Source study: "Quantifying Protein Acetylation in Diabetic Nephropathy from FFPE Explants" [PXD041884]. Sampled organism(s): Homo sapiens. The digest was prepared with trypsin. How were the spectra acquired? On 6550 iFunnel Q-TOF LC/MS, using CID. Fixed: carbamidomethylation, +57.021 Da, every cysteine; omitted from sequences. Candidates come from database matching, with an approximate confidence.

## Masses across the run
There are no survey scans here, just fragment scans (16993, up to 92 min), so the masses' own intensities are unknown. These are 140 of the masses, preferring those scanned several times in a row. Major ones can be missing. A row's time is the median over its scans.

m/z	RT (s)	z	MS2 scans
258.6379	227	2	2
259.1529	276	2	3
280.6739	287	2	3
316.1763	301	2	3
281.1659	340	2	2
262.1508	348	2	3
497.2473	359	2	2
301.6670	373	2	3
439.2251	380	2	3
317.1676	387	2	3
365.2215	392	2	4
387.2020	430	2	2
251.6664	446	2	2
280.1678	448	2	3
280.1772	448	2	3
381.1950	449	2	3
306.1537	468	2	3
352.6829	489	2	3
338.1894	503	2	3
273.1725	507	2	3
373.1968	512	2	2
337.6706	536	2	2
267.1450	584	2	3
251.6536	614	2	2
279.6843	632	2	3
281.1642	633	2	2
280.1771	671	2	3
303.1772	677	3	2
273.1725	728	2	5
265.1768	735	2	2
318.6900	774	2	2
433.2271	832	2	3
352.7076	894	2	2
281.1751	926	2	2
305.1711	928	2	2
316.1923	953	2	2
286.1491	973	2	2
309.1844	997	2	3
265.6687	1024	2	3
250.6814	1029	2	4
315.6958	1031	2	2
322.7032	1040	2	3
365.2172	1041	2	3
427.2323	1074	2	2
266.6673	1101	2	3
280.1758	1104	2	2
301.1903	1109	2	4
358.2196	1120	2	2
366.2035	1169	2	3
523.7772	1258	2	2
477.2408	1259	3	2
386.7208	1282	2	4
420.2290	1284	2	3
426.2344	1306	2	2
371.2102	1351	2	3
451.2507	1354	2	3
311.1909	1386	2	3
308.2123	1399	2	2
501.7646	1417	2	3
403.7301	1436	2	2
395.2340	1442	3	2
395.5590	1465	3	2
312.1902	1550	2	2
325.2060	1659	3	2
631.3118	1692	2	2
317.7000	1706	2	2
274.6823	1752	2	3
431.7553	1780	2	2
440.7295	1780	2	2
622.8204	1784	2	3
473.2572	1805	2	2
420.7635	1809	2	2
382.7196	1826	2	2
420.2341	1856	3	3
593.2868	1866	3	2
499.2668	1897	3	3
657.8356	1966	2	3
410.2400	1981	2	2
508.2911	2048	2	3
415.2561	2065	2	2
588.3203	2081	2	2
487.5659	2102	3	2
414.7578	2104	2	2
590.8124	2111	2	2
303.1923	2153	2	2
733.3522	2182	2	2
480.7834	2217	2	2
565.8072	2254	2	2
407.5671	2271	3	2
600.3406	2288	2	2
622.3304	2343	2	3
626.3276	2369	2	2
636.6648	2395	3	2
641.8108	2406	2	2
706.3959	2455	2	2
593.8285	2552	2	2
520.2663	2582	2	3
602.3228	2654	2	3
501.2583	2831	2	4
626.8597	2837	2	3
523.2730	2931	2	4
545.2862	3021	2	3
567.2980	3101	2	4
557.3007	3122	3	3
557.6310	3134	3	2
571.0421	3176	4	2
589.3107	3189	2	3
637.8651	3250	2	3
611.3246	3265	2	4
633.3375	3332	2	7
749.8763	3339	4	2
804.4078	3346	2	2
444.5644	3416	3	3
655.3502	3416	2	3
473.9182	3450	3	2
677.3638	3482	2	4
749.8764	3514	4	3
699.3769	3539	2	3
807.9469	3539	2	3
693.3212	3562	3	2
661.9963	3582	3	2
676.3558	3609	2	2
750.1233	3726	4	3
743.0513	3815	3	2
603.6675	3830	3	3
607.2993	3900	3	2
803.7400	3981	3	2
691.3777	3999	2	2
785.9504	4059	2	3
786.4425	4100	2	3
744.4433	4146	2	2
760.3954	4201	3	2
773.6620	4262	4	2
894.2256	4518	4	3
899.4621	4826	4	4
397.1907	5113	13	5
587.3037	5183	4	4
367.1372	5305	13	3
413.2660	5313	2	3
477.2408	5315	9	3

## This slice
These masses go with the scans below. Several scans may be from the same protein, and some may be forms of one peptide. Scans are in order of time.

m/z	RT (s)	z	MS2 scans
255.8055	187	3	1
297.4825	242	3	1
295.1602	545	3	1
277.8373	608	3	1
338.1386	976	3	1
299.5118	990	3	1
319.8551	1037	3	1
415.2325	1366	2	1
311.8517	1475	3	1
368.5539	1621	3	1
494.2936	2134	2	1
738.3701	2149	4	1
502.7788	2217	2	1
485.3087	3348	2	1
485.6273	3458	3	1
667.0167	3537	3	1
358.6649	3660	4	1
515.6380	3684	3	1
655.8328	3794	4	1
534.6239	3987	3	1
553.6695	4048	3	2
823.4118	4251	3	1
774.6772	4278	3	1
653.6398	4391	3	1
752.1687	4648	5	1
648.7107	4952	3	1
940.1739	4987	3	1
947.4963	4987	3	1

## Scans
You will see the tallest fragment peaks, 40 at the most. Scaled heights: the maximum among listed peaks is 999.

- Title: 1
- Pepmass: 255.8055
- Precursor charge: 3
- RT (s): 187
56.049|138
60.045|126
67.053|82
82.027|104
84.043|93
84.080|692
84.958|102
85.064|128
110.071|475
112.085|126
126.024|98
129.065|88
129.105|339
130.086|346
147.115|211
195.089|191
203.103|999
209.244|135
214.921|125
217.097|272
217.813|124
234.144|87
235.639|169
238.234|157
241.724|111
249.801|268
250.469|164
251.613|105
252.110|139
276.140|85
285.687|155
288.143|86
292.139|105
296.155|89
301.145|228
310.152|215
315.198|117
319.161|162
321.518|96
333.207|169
Best match: HGTHSVK
Est. probability: 90%
Source protein: Tubulointerstitial nephritis antigen-like (TINAGL1, Q9GZM7)
Peak annotations:
- 60.05: immonium S
- 84.08: immonium K-NH3
- 110.07: immonium H
- 130.09: y1-NH3+
- 147.12: y1+
- 195.09: b2+
- 217.10: b4++
- 235.64: y4++
- 249.80: precursor-H2O+++
- 251.61: b5-H2O++
- 301.15: b6-H2O++
- 310.15: b6++
- 315.20: y3-H2O+
- 333.21: y3+

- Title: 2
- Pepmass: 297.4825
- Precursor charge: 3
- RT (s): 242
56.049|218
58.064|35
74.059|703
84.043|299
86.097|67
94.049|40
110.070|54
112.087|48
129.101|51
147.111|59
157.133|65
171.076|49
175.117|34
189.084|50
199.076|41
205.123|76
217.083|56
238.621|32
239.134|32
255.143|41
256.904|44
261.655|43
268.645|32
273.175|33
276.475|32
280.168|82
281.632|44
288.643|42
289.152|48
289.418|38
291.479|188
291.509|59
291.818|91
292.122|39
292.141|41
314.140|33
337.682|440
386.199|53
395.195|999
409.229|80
Best match: TDDRVER
Est. probability: 85%
Lower-ranked matches: another sequence or form (15%)
Source protein: Microsomal glutathione S-transferase 1 (MGST1, P10620)
Peak annotations:
- 74.06: a1+
- 84.04: immonium E-H2O
- 112.09: immonium R-NH3
- 175.12: y1+
- 189.08: a2+
- 217.08: b2+
- 280.17: y4++
- 291.48: precursor-H2O+++
- 337.68: y5++
- 386.20: y3-NH3+
- 395.20: y6++

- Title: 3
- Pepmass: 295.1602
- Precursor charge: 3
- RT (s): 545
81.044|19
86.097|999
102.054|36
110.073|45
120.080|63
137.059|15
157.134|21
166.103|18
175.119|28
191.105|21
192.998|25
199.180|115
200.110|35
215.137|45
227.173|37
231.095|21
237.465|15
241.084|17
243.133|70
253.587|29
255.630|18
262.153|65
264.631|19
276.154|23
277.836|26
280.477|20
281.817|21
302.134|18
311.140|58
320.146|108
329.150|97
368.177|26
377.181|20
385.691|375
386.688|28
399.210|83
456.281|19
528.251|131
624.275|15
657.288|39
Best match: LLEEHSR
Est. probability: 99%
Source protein: Delta-1-pyrroline-5-carboxylate dehydrogenase, mitochondrial (ALDH4A1, P30038)
Peak annotations:
- 86.10: immonium L/I
- 102.05: immonium E
- 110.07: immonium H
- 175.12: y1+
- 191.11: y3-H2O++
- 199.18: a2+
- 200.11: y3++
- 215.14: internal-LE-CO
- 227.17: b2+
- 243.13: internal-LE
- 262.15: y2+
- 264.63: y4++
- 320.15: y5-H2O++
- 329.15: y5++
- 377.18: y6-NH3++
- 385.69: y6++
- 399.21: y3+
- 528.25: y4+
- 657.29: y5+

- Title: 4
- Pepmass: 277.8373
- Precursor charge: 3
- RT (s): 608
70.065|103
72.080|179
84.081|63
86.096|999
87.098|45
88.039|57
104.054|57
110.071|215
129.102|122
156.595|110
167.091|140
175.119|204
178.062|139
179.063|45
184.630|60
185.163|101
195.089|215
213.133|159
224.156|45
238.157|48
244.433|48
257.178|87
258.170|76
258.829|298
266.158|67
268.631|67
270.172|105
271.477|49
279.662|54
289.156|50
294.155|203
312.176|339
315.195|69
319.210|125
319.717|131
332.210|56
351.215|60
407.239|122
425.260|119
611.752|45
Best match: GHVLLHR
Est. probability: 98%
Source protein: N(G),N(G)-dimethylarginine dimethylaminohydrolase 1 (DDAH1, O94760)
Peak annotations:
- 72.08: immonium V
- 86.10: immonium L/I
- 87.10: immonium L/I iso1
- 110.07: immonium H
- 156.60: y2++
- 167.09: a2+
- 175.12: y1+
- 195.09: b2+
- 213.13: y3++
- 258.83: y6+++
- 266.16: a3+
- 294.16: b3+
- 312.18: y2+
- 319.21: y5++
- 407.24: b4+
- 425.26: y3+

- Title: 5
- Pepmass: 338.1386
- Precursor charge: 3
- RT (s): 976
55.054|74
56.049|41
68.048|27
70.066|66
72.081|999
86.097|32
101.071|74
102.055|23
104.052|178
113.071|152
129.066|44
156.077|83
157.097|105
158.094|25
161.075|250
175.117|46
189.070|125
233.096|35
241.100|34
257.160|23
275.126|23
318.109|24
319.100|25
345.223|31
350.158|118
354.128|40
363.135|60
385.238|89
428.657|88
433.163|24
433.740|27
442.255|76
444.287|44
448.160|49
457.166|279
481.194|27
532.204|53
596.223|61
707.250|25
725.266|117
Best match: VGMEDMGHH
Est. probability: 99%
Source protein: Tubulointerstitial nephritis antigen-like (TINAGL1, Q9GZM7)
Peak annotations:
- 72.08: immonium V
- 102.06: immonium E
- 104.05: immonium M
- 156.08: y1+
- 157.10: b2+
- 161.08: internal-GM-CO
- 189.07: internal-GM
- 241.10: y4++
- 275.13: y2-H2O+
- 318.11: internal-GME
- 350.16: y3+
- 354.13: y6-H2O++
- 363.14: y6++
- 428.66: y7++
- 448.16: y8-H2O++
- 457.17: y8++
- 481.19: y4+
- 532.20: b5+
- 596.22: y5+
- 707.25: y6-H2O+
- 725.27: y6+

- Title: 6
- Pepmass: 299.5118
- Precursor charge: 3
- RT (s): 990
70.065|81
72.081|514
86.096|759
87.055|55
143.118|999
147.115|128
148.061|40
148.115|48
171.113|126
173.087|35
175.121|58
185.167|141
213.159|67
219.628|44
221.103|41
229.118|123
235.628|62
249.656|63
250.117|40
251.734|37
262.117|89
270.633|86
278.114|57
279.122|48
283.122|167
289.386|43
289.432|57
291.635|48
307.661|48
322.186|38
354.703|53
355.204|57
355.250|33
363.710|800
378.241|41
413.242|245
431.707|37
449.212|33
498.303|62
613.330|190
Best match: AVIDHTIK
Est. probability: 95%
Source protein: Peroxisomal bifunctional enzyme (EHHADH, Q08426)
Peak annotations:
- 72.08: immonium V
- 86.10: immonium L/I
- 143.12: a2+
- 147.12: y1+
- 171.11: b2+
- 213.16: internal-VI
- 229.12: internal-ID
- 249.66: y4++
- 354.70: y6-H2O++
- 355.20: y6-NH3++
- 363.71: y6++
- 413.24: y7++
- 498.30: y4+
- 613.33: y5+

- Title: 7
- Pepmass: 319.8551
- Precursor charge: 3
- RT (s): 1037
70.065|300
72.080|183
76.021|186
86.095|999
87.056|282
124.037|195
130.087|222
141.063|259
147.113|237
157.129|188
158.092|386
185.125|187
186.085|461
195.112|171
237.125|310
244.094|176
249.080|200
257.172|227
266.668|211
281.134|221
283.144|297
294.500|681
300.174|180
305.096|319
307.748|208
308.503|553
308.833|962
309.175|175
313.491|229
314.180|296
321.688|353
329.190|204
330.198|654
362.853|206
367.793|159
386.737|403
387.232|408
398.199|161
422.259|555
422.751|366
Best match: NALENIRK
Est. probability: 85%
Lower-ranked matches: another sequence or form (15%)
Source protein: Lambda-crystallin homolog (CRYL1, Q9Y2S2)
Peak annotations:
- 86.10: immonium L/I
- 87.06: a1+
- 130.09: y1-NH3+
- 147.11: y1+
- 158.09: a2+
- 186.09: b2+
- 314.18: precursor-NH3+++
- 321.69: y5-NH3++
- 330.20: y5++
- 386.74: y6++
- 422.26: y7++

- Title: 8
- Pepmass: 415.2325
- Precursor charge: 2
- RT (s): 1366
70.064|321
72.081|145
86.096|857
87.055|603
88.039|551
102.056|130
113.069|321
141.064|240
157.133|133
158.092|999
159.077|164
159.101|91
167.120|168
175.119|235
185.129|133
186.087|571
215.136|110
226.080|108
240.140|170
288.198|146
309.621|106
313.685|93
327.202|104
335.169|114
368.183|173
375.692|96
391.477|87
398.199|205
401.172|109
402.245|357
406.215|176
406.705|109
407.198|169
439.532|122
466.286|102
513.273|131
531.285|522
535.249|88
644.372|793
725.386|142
Best match: NALENIR
Est. probability: 98%
Source protein: Lambda-crystallin homolog (CRYL1, Q9Y2S2) (or a close relative)
Peak annotations:
- 86.10: immonium L/I
- 87.06: a1+
- 157.13: internal-AL-CO
- 158.09: a2+
- 175.12: y1+
- 185.13: internal-AL
- 186.09: b2+
- 288.20: y2+
- 313.69: y5-H2O++
- 402.25: y3+
- 513.27: y4-H2O+
- 531.29: y4+
- 644.37: y5+

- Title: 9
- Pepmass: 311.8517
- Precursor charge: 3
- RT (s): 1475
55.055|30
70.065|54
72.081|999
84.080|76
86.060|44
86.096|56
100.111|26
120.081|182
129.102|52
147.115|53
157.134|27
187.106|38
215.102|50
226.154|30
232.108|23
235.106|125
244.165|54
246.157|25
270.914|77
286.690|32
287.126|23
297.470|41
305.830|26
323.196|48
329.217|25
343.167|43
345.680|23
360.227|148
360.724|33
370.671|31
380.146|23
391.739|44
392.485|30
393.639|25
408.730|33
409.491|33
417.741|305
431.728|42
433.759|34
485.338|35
Best match: VDFSK(me)VPK
Est. probability: 85%
Lower-ranked matches: another sequence or form (15%)
Source protein: Acetyl-CoA acetyltransferase, mitochondrial (ACAT1, P24752)
Peak annotations:
- 70.07: immonium P
- 72.08: immonium V
- 84.08: immonium K-NH3
- 120.08: immonium F
- 129.10: y1-H2O+
- 147.12: y1+
- 187.11: a2+
- 215.10: b2+
- 226.15: y2-H2O+
- 235.11: internal-FS
- 244.17: y2+
- 286.69: y5++
- 329.22: internal-SK(me)V
- 360.23: y6++
- 408.73: y7-H2O++
- 417.74: y7++
- 485.34: y4+

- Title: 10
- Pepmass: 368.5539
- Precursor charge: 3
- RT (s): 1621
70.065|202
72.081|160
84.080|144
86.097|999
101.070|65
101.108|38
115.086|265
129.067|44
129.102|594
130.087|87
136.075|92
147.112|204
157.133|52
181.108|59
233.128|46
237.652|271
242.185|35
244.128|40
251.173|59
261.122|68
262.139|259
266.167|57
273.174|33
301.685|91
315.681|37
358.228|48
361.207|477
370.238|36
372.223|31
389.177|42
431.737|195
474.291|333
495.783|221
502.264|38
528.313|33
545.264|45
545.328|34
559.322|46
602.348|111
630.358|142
Best match: LKPYGALVDK
Est. probability: 99%
Source protein: Collagen alpha-1(VI) chain (COL6A1, P12109)
Peak annotations:
- 70.07: immonium P
- 72.08: immonium V
- 84.08: immonium K-NH3
- 86.10: immonium L/I
- 101.07: internal-GA-CO
- 101.11: immonium K
- 129.07: internal-GA
- 129.10: y1-H2O+
- 130.09: y1-NH3+
- 136.08: immonium Y
- 147.11: y1+
- 181.11: y3++
- 233.13: internal-PY-CO
- 237.65: y4++
- 242.19: b2+
- 244.13: y2-H2O+
- 261.12: internal-PY
- 262.14: y2+
- 315.68: b6++
- 361.21: y3+
- 372.22: b7++
- 389.18: internal-PYGA
- 431.74: y8++
- 474.29: y4+
- 495.78: y9++
- 502.26: internal-PYGAL
- 545.33: y5+
- 559.32: b5+
- 602.35: y6+
- 630.36: b6+

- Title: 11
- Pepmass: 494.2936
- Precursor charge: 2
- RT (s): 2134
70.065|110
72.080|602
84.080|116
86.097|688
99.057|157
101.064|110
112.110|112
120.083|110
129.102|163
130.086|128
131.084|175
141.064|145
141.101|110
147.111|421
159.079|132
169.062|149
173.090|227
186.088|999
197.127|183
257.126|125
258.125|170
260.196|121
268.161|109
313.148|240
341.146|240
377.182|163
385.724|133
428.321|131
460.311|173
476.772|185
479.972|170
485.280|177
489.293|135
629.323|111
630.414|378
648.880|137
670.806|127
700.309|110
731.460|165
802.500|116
Best match: ANATGISLIK
Est. probability: 99%
Source protein: Glycerol-3-phosphate dehydrogenase [NAD(+)], cytoplasmic (GPD1, P21695)
Peak annotations:
- 84.08: immonium K-NH3
- 86.10: immonium L/I
- 129.10: y1-H2O+
- 130.09: y1-NH3+
- 147.11: y1+
- 169.06: b2-NH3+
- 173.09: internal-AT
- 186.09: b2+
- 257.13: b3+
- 260.20: y2+
- 341.15: b4-NH3+
- 460.31: y4+
- 630.41: y6+
- 731.46: y7+
- 802.50: y8+

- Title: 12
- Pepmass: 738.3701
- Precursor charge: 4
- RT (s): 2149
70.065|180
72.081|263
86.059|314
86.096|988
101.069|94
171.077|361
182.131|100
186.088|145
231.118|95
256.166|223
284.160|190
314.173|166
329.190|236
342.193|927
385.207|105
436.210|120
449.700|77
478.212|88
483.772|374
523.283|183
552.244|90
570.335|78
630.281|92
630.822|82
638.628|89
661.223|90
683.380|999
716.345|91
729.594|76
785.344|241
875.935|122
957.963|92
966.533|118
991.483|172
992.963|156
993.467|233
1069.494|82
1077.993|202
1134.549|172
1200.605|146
Best match: GPTGPIGPP(ox)GPAGQP(ox)GDKGEGGAP(ox)GLP(ox)GIAGPR
Est. probability: 35%
Lower-ranked matches: another sequence or form (65%)
Source protein: Collagen alpha-1(III) chain (COL3A1, P02461), if the peptide is right
Peak annotations:
- 70.07: immonium P
- 86.10: immonium L/I
- 101.07: immonium Q
- 171.08: internal-P(ox)G
- 186.09: internal-GQ
- 284.16: internal-P(ox)GL
- 329.19: y3+
- 342.19: y7++
- 483.77: y10++
- 523.28: b6+
- 570.34: y6+
- 683.38: y7+
- 875.94: y19++
- 966.53: y10+
- 992.96: b23++
- 993.47: b23++ iso1
- 1069.49: b25-NH3++
- 1077.99: b25++
- 1134.55: b26++
- 1200.61: b14+

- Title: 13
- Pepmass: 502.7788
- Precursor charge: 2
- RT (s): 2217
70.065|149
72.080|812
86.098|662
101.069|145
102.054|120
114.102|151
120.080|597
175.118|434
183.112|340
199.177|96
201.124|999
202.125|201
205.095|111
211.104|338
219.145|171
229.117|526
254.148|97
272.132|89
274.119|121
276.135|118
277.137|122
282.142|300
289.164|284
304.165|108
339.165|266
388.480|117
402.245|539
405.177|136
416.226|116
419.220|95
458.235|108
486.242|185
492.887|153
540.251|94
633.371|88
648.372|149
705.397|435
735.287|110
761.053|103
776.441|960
Best match: EVAGFVLNR
Est. probability: 99%
Source protein: Lambda-crystallin homolog (CRYL1, Q9Y2S2)
Peak annotations:
- 72.08: immonium V
- 86.10: immonium L/I
- 102.05: a1+
- 120.08: immonium F
- 175.12: y1+
- 201.12: a2+
- 202.13: a2+ iso1
- 205.10: internal-GF
- 211.10: b2-H2O+
- 229.12: b2+
- 272.13: y2-NH3+
- 276.14: internal-AGF
- 282.14: b3-H2O+
- 289.16: y2+
- 304.17: internal-GFV
- 339.17: b4-H2O+
- 402.25: y3+
- 486.24: b5-H2O+
- 648.37: y5+
- 705.40: y6+
- 776.44: y7+

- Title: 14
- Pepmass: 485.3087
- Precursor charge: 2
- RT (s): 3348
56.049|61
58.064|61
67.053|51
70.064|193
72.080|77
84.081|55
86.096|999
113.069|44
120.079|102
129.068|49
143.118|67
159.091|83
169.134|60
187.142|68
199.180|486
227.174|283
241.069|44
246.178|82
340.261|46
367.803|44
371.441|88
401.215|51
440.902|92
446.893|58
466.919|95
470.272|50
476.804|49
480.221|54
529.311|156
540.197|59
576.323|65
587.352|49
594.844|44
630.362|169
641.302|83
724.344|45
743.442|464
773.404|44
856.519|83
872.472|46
Best match: LLLTPWVK
Est. probability: 98%
Source protein: Eukaryotic translation initiation factor 3 subunit A (EIF3A, Q14152)
Peak annotations:
- 70.06: immonium P
- 72.08: immonium V
- 84.08: immonium K-NH3
- 86.10: immonium L/I
- 159.09: immonium W
- 199.18: a2+
- 227.17: b2+
- 246.18: y2+
- 340.26: b3+
- 476.80: precursor-NH3++
- 529.31: y4+
- 630.36: y5+
- 743.44: y6+
- 856.52: y7+

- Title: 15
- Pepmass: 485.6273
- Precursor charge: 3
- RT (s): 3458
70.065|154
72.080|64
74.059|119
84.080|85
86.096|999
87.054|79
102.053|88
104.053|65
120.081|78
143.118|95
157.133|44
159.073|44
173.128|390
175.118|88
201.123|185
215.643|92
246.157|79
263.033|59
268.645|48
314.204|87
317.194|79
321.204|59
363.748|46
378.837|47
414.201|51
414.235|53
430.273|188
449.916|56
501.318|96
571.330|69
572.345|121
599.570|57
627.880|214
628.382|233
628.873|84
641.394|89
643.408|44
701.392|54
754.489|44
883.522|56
Best match: SLLNK(me)AIEAALAAR
Est. probability: 85%
Lower-ranked matches: another sequence or form (15%)
Source protein: Delta-1-pyrroline-5-carboxylate dehydrogenase, mitochondrial (ALDH4A1, P30038)
Peak annotations:
- 86.10: immonium L/I
- 87.05: immonium N
- 102.05: immonium E
- 173.13: a2+
- 175.12: y1+
- 201.12: b2+
- 215.64: y4++
- 246.16: y2+
- 314.20: b3+
- 317.19: y3+
- 321.20: b6++
- 430.27: y4+
- 501.32: y5+
- 571.33: y11++
- 572.35: y6+
- 627.88: y12++
- 628.38: y12++ iso1
- 641.39: b6+
- 701.39: y7+
- 754.49: b7+
- 883.52: b8+

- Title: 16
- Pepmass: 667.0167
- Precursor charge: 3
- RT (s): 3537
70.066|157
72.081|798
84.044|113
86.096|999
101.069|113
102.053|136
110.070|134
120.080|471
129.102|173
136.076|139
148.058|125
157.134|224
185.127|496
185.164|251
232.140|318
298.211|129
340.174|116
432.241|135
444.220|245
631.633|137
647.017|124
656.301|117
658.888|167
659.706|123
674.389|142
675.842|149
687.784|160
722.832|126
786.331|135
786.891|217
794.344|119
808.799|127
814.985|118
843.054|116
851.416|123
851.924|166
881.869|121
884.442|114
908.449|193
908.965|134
Best match: no peptide assigned

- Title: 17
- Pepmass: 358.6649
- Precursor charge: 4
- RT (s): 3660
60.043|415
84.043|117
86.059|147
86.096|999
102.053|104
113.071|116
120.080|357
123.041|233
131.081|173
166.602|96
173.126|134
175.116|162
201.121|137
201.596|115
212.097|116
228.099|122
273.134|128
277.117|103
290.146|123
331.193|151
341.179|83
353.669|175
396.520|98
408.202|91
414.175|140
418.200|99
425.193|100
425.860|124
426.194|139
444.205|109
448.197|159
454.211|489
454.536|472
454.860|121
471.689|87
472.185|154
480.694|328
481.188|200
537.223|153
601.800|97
Best match: ASSIIDELFQDR plus a calcium ion in place of two protons (+37.947 Da), site not determined
Est. probability: 40%
Lower-ranked matches: another sequence or form (60%)
Source protein: Clusterin (CLU, P10909), if the peptide is right
Peak annotations:
- 60.04: immonium S
- 84.04: immonium E-H2O
- 86.10: immonium L/I
- 102.05: immonium E
- 120.08: immonium F
- 131.08: a2+
- 175.12: y1+
- 228.10: b3-H2O+
- 290.15: y2+
- 341.18: b4-H2O+
- 418.20: y3+
- 471.69: y7-H2O++
- 472.19: y7-NH3++
- 480.69: y7++
- 537.22: y8++

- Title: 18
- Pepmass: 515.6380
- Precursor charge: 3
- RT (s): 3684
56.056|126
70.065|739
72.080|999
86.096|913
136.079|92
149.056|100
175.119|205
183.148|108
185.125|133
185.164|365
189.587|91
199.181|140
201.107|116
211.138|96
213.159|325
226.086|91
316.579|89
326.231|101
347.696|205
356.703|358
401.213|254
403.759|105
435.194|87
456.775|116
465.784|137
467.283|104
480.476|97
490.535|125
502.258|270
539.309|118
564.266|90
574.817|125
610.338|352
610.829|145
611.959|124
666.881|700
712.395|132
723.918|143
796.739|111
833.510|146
Best match: no reliable match

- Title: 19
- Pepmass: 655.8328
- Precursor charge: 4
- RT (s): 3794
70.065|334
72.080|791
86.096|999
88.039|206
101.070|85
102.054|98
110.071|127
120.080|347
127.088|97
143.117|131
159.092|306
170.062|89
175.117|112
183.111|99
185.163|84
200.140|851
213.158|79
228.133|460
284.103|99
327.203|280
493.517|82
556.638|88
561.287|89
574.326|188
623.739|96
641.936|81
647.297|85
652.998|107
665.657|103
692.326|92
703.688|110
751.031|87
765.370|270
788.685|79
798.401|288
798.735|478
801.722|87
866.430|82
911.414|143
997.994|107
Best match: NLVWNAGALHYSDEVEIIQGLTR with a sodium ion in place of a proton (+21.982 Da) (unlocalised)
Est. probability: 40%
Lower-ranked matches: another sequence or form (60%)
Source protein: Collagen alpha-1(VI) chain (COL6A1, P12109), if the peptide is right
Peak annotations:
- 72.08: immonium V
- 86.10: immonium L/I
- 101.07: immonium Q
- 102.05: immonium E
- 110.07: immonium H
- 159.09: immonium W
- 175.12: y1+
- 185.16: internal-LV-CO
- 200.14: a2+
- 213.16: internal-LV
- 228.13: b2+
- 327.20: b3+
- 561.29: y14+++
- 574.33: y5+
- 765.37: y20+++
- 798.40: y21+++
- 798.74: y21+++ iso1

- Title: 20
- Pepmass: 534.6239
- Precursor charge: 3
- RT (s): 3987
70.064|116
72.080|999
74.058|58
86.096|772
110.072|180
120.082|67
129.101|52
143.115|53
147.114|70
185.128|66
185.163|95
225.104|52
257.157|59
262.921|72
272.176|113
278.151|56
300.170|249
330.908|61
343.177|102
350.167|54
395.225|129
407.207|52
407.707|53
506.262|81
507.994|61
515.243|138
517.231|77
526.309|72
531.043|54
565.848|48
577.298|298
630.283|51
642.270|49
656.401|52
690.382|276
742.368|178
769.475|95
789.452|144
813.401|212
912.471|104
Best match: HMVFLGGAVLADIMK
Est. probability: 99%
Source protein: Actin-related protein 2 (ACTR2, P61160)
Peak annotations:
- 72.08: immonium V
- 86.10: immonium L/I
- 110.07: immonium H
- 120.08: immonium F
- 129.10: y1-H2O+
- 147.11: y1+
- 185.13: internal-LA
- 278.15: y2+
- 343.18: b6++
- 350.17: b3-H2O+
- 395.23: y7++
- 407.21: b8++
- 407.71: b8++ iso1
- 506.26: y4+
- 515.24: b4+
- 577.30: y5+
- 690.38: y6+
- 742.37: b7+
- 789.45: y7+
- 813.40: b8+
- 912.47: b9+

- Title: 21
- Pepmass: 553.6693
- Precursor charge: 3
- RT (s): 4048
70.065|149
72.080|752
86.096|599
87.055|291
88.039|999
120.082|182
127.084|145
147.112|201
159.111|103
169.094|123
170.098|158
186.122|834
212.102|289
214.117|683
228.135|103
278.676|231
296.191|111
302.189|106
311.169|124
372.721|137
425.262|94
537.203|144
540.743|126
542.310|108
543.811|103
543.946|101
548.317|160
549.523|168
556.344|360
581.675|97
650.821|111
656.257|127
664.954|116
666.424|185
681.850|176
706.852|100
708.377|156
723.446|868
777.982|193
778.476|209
Best match: no reliable match

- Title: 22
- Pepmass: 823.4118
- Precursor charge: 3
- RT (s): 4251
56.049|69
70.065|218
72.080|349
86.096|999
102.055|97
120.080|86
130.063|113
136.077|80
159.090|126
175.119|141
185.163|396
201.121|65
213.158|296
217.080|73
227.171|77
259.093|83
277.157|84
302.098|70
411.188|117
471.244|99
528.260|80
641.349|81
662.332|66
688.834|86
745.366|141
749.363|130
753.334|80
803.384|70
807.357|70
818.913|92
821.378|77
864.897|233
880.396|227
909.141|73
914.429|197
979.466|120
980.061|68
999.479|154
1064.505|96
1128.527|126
Best match: LVEEGIVSPSDLDLVMSEGLGMR and a sodium ion in place of a proton (+21.982 Da), position not fixed by the fragments
Est. probability: 90%
Source protein: Lambda-crystallin homolog (CRYL1, Q9Y2S2)
Peak annotations:
- 70.07: immonium P
- 72.08: immonium V
- 86.10: immonium L/I
- 102.06: immonium E
- 175.12: y1+
- 185.16: a2+
- 213.16: b2+
- 217.08: internal-SE
- 259.09: internal-EE
- 471.24: b4+
- 528.26: b5+
- 641.35: b6+
- 662.33: y6+
- 749.36: y7+
- 821.38: y15++
- 864.90: y16++
- 880.40: y8+
- 914.43: y17++
- 979.47: y9+
- 999.48: y19++
- 1128.53: y21++

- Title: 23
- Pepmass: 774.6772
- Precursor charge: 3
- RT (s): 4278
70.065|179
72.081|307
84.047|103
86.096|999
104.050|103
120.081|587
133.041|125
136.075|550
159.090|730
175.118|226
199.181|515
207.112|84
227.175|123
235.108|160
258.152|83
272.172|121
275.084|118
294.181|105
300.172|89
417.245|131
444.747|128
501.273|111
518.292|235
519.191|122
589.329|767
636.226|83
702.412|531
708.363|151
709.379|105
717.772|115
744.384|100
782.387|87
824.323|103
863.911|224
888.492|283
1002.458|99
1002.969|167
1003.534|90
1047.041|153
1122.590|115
Best match: no confident match

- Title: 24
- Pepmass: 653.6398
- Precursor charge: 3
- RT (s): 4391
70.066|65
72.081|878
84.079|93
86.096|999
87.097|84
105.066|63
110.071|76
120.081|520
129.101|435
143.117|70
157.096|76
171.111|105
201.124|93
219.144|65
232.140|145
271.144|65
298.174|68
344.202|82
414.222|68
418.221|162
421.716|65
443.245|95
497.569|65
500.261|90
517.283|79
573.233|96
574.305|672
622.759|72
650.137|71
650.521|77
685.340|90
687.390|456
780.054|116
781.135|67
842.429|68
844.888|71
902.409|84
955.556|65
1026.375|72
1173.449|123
Best match: GVNECDIESFVLGVWGR with a sodium ion in place of a proton (+21.982 Da) (unlocalised)
Est. probability: 90%
Source protein: Tubulointerstitial nephritis antigen-like (TINAGL1, Q9GZM7)
Peak annotations:
- 72.08: immonium V
- 86.10: immonium L/I
- 120.08: immonium F
- 129.10: a2+
- 143.12: internal-LG-CO
- 157.10: b2+
- 171.11: internal-LG
- 232.14: y2+
- 271.14: b3+
- 344.20: y6++
- 418.22: y3+
- 500.26: y4-NH3+
- 517.28: y4+
- 574.31: y5+
- 687.39: y6+
- 844.89: y14++
- 1026.38: b9+
- 1173.45: b10+

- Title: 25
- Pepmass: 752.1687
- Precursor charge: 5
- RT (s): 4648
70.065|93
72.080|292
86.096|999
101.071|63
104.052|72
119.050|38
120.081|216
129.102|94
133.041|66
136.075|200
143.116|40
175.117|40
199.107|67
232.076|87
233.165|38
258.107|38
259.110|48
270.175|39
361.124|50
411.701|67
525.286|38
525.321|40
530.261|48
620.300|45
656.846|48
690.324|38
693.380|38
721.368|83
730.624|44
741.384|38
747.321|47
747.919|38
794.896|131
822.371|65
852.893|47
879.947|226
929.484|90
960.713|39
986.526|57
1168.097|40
Best match: FQSSAVMALQEACEAYLVGLFEDTNLCAIHAK(me)R
Est. probability: 35%
Lower-ranked matches: another sequence or form (65%)
Source protein: Histone H3.1 (H3C1, P68431), if the peptide is right
Peak annotations:
- 72.08: immonium V
- 86.10: immonium L/I
- 101.07: immonium Q
- 104.05: immonium M
- 120.08: immonium F
- 133.04: immonium C(cam)
- 136.08: immonium Y
- 175.12: y1+
- 258.11: internal-QE
- 259.11: b2-NH3+
- 525.32: y4+
- 530.26: y13+++
- 620.30: b6+
- 656.85: y11++
- 721.37: y12++
- 794.90: y13++
- 822.37: b8+
- 879.95: y15++
- 929.48: y16++

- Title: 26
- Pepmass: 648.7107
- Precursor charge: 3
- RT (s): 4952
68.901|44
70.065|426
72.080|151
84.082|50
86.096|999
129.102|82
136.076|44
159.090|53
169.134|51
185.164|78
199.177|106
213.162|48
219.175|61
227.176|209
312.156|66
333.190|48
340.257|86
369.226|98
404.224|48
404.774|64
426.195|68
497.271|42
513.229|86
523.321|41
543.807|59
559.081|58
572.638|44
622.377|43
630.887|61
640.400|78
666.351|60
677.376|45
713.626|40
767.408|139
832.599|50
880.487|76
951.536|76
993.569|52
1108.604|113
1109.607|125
Best match: LLIVSNPVDILTYVAWK
Est. probability: 95%
Lower-ranked matches: LIIVSNPVDILTYVAWK (5%)
Source protein: L-lactate dehydrogenase A chain (LDHA, P00338) (or a close relative)
Peak annotations under the best match:
- 70.07: immonium P
- 72.08: immonium V
- 84.08: immonium K-NH3
- 86.10: immonium L/I
- 129.10: y1-H2O+
- 136.08: immonium Y
- 159.09: immonium W
- 199.18: a2+
- 227.18: b2+
- 333.19: y2+
- 340.26: b3+
- 404.22: y3+
- 426.20: internal-NPVD
- 622.38: b6-H2O+
- 640.40: b6+
- 666.35: y5+
- 767.41: y6+
- 880.49: y7+
- 951.54: b9+
- 993.57: y8+
- 1108.60: y9+
- 1109.61: y9+ iso1

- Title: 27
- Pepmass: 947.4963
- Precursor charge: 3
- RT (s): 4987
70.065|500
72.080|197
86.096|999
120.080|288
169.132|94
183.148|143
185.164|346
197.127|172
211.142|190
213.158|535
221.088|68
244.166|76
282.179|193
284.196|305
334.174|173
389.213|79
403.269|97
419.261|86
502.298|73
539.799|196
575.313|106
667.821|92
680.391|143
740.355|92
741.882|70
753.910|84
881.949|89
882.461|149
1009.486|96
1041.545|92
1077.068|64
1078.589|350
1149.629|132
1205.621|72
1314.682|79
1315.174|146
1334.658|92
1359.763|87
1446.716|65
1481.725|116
Best match: IVAFADAAVEPIDFPIAPVYAASMVLK with a sodium ion in place of a proton (+21.982 Da); the site is not settled
Est. probability: 40%
Lower-ranked matches: another sequence or form (60%)
Source protein: Acetyl-CoA acetyltransferase, mitochondrial (ACAT1, P24752), if the peptide is right
Peak annotations:
- 70.07: immonium P
- 72.08: immonium V
- 86.10: immonium L/I
- 120.08: immonium F
- 169.13: internal-PV-CO
- 183.15: internal-PI-CO
- 185.16: a2+
- 197.13: internal-PV
- 211.14: internal-PI
- 213.16: b2+
- 282.18: internal-PIA
- 284.20: b3+
- 334.17: internal-VYA
- 389.21: internal-VAFA
- 502.30: b5+
- 539.80: y10++
- 575.31: y11++
- 680.39: y13++
- 753.91: y14++
- 882.46: y8+
- 1009.49: b10+
- 1041.55: y19++
- 1077.07: y20++
- 1078.59: y10+
- 1149.63: y11+
- 1205.62: y23++
- 1314.68: y25++
- 1315.17: y25++ iso1
- 1334.66: b13+
- 1359.76: y13+
- 1481.73: b14+

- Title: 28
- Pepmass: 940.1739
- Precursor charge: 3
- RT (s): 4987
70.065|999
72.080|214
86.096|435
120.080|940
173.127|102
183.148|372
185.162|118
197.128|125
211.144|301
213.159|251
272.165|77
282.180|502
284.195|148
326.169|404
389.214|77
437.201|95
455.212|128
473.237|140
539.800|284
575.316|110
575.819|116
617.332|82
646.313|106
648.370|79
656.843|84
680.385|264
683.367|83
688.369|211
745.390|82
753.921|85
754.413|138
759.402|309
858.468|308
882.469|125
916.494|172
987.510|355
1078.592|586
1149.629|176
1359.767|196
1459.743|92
Best match: IVAFADAAVEPIDFPIAPVYAASMVLK
Est. probability: 99%
Source protein: Acetyl-CoA acetyltransferase, mitochondrial (ACAT1, P24752)
Peak annotations:
- 70.07: immonium P
- 72.08: immonium V
- 86.10: immonium L/I
- 120.08: immonium F
- 183.15: internal-PI-CO
- 185.16: a2+
- 197.13: internal-PV
- 211.14: internal-PI
- 213.16: b2+
- 282.18: internal-PIA
- 284.20: b3+
- 326.17: internal-VEP
- 389.21: internal-VAFA
- 455.21: internal-EPID
- 473.24: internal-PIDF
- 539.80: y10++
- 575.32: y11++
- 575.82: y11++ iso1
- 617.33: b6+
- 648.37: y6+
- 680.39: y13++
- 688.37: b7+
- 753.92: y14++
- 759.40: b8+
- 858.47: b9+
- 882.47: y8+
- 916.49: y17++
- 987.51: b10+
- 1078.59: y10+
- 1149.63: y11+
- 1359.77: y13+
- 1459.74: b14+

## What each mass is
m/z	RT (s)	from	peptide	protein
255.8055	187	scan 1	HGTHSVK	TINAGL1
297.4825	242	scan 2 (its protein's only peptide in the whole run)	TDDRVER	MGST1 (rests on one peptide)
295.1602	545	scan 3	LLEEHSR	ALDH4A1
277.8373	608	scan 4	GHVLLHR	DDAH1
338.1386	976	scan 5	VGMEDMGHH	TINAGL1
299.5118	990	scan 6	AVIDHTIK	EHHADH
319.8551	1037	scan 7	NALENIRK	CRYL1
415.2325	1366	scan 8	NALENIR	CRYL1 (or a close relative)
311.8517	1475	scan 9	VDFSK(me)VPK	ACAT1
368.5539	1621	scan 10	LKPYGALVDK	COL6A1
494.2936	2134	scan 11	ANATGISLIK	GPD1
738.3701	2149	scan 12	GPTGPIGPP(ox)GPAGQP(ox)GDKGEGGAP(ox)GLP(ox)GIAGPR (only a guess)	COL3A1, if the peptide is right
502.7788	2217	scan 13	EVAGFVLNR	CRYL1
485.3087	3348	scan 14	LLLTPWVK	EIF3A
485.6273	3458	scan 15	SLLNK(me)AIEAALAAR	ALDH4A1
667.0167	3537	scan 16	not assigned	-
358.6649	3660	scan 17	ASSIIDELFQDR with a calcium ion in place of two protons (+37.947 Da) (unlocalised) (only a guess)	CLU, if the peptide is right
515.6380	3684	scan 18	not assigned	-
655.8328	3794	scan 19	NLVWNAGALHYSDEVEIIQGLTR plus a sodium ion in place of a proton (+21.982 Da), site not determined (only a guess)	COL6A1, if the peptide is right
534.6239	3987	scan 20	HMVFLGGAVLADIMK	ACTR2
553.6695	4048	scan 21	not assigned	-
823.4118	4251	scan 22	LVEEGIVSPSDLDLVMSEGLGMR with a sodium ion in place of a proton (+21.982 Da) (unlocalised)	CRYL1
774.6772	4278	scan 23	not assigned	-
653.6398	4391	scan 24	GVNECDIESFVLGVWGR plus a sodium ion in place of a proton (+21.982 Da), site not determined	TINAGL1
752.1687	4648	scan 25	FQSSAVMALQEACEAYLVGLFEDTNLCAIHAK(me)R (only a guess)	H3C1, if the peptide is right
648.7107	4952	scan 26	LLIVSNPVDILTYVAWK	LDHA (or a close relative)
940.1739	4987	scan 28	IVAFADAAVEPIDFPIAPVYAASMVLK	ACAT1
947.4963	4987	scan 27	IVAFADAAVEPIDFPIAPVYAASMVLK and a sodium ion in place of a proton (+21.982 Da), position not fixed by the fragments (only a guess)	ACAT1, if the peptide is right

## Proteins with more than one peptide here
- Scans 1, 5 and 24: 3 peptides of Tubulointerstitial nephritis antigen-like (TINAGL1, Q9GZM7). These scans cover residues 397-403 and 442-467 of its 467 residues.
- Scans 3 and 15: 2 peptides of Delta-1-pyrroline-5-carboxylate dehydrogenase, mitochondrial (ALDH4A1, P30038). These scans cover residues 100-113 and 368-374 of its 563 residues.
- Scans 7, 8, 13 and 22: 4 peptides of Lambda-crystallin homolog (CRYL1, Q9Y2S2). These scans cover residues 44-51, 189-197 and 209-231 of its 319 residues. 1 of the peptides could also come from a close relative.
- Scans 9 and 28: 2 peptides of Acetyl-CoA acetyltransferase, mitochondrial (ACAT1, P24752). These scans cover residues 259-266 and 312-338 of its 427 residues. Scan 27 may belong here too.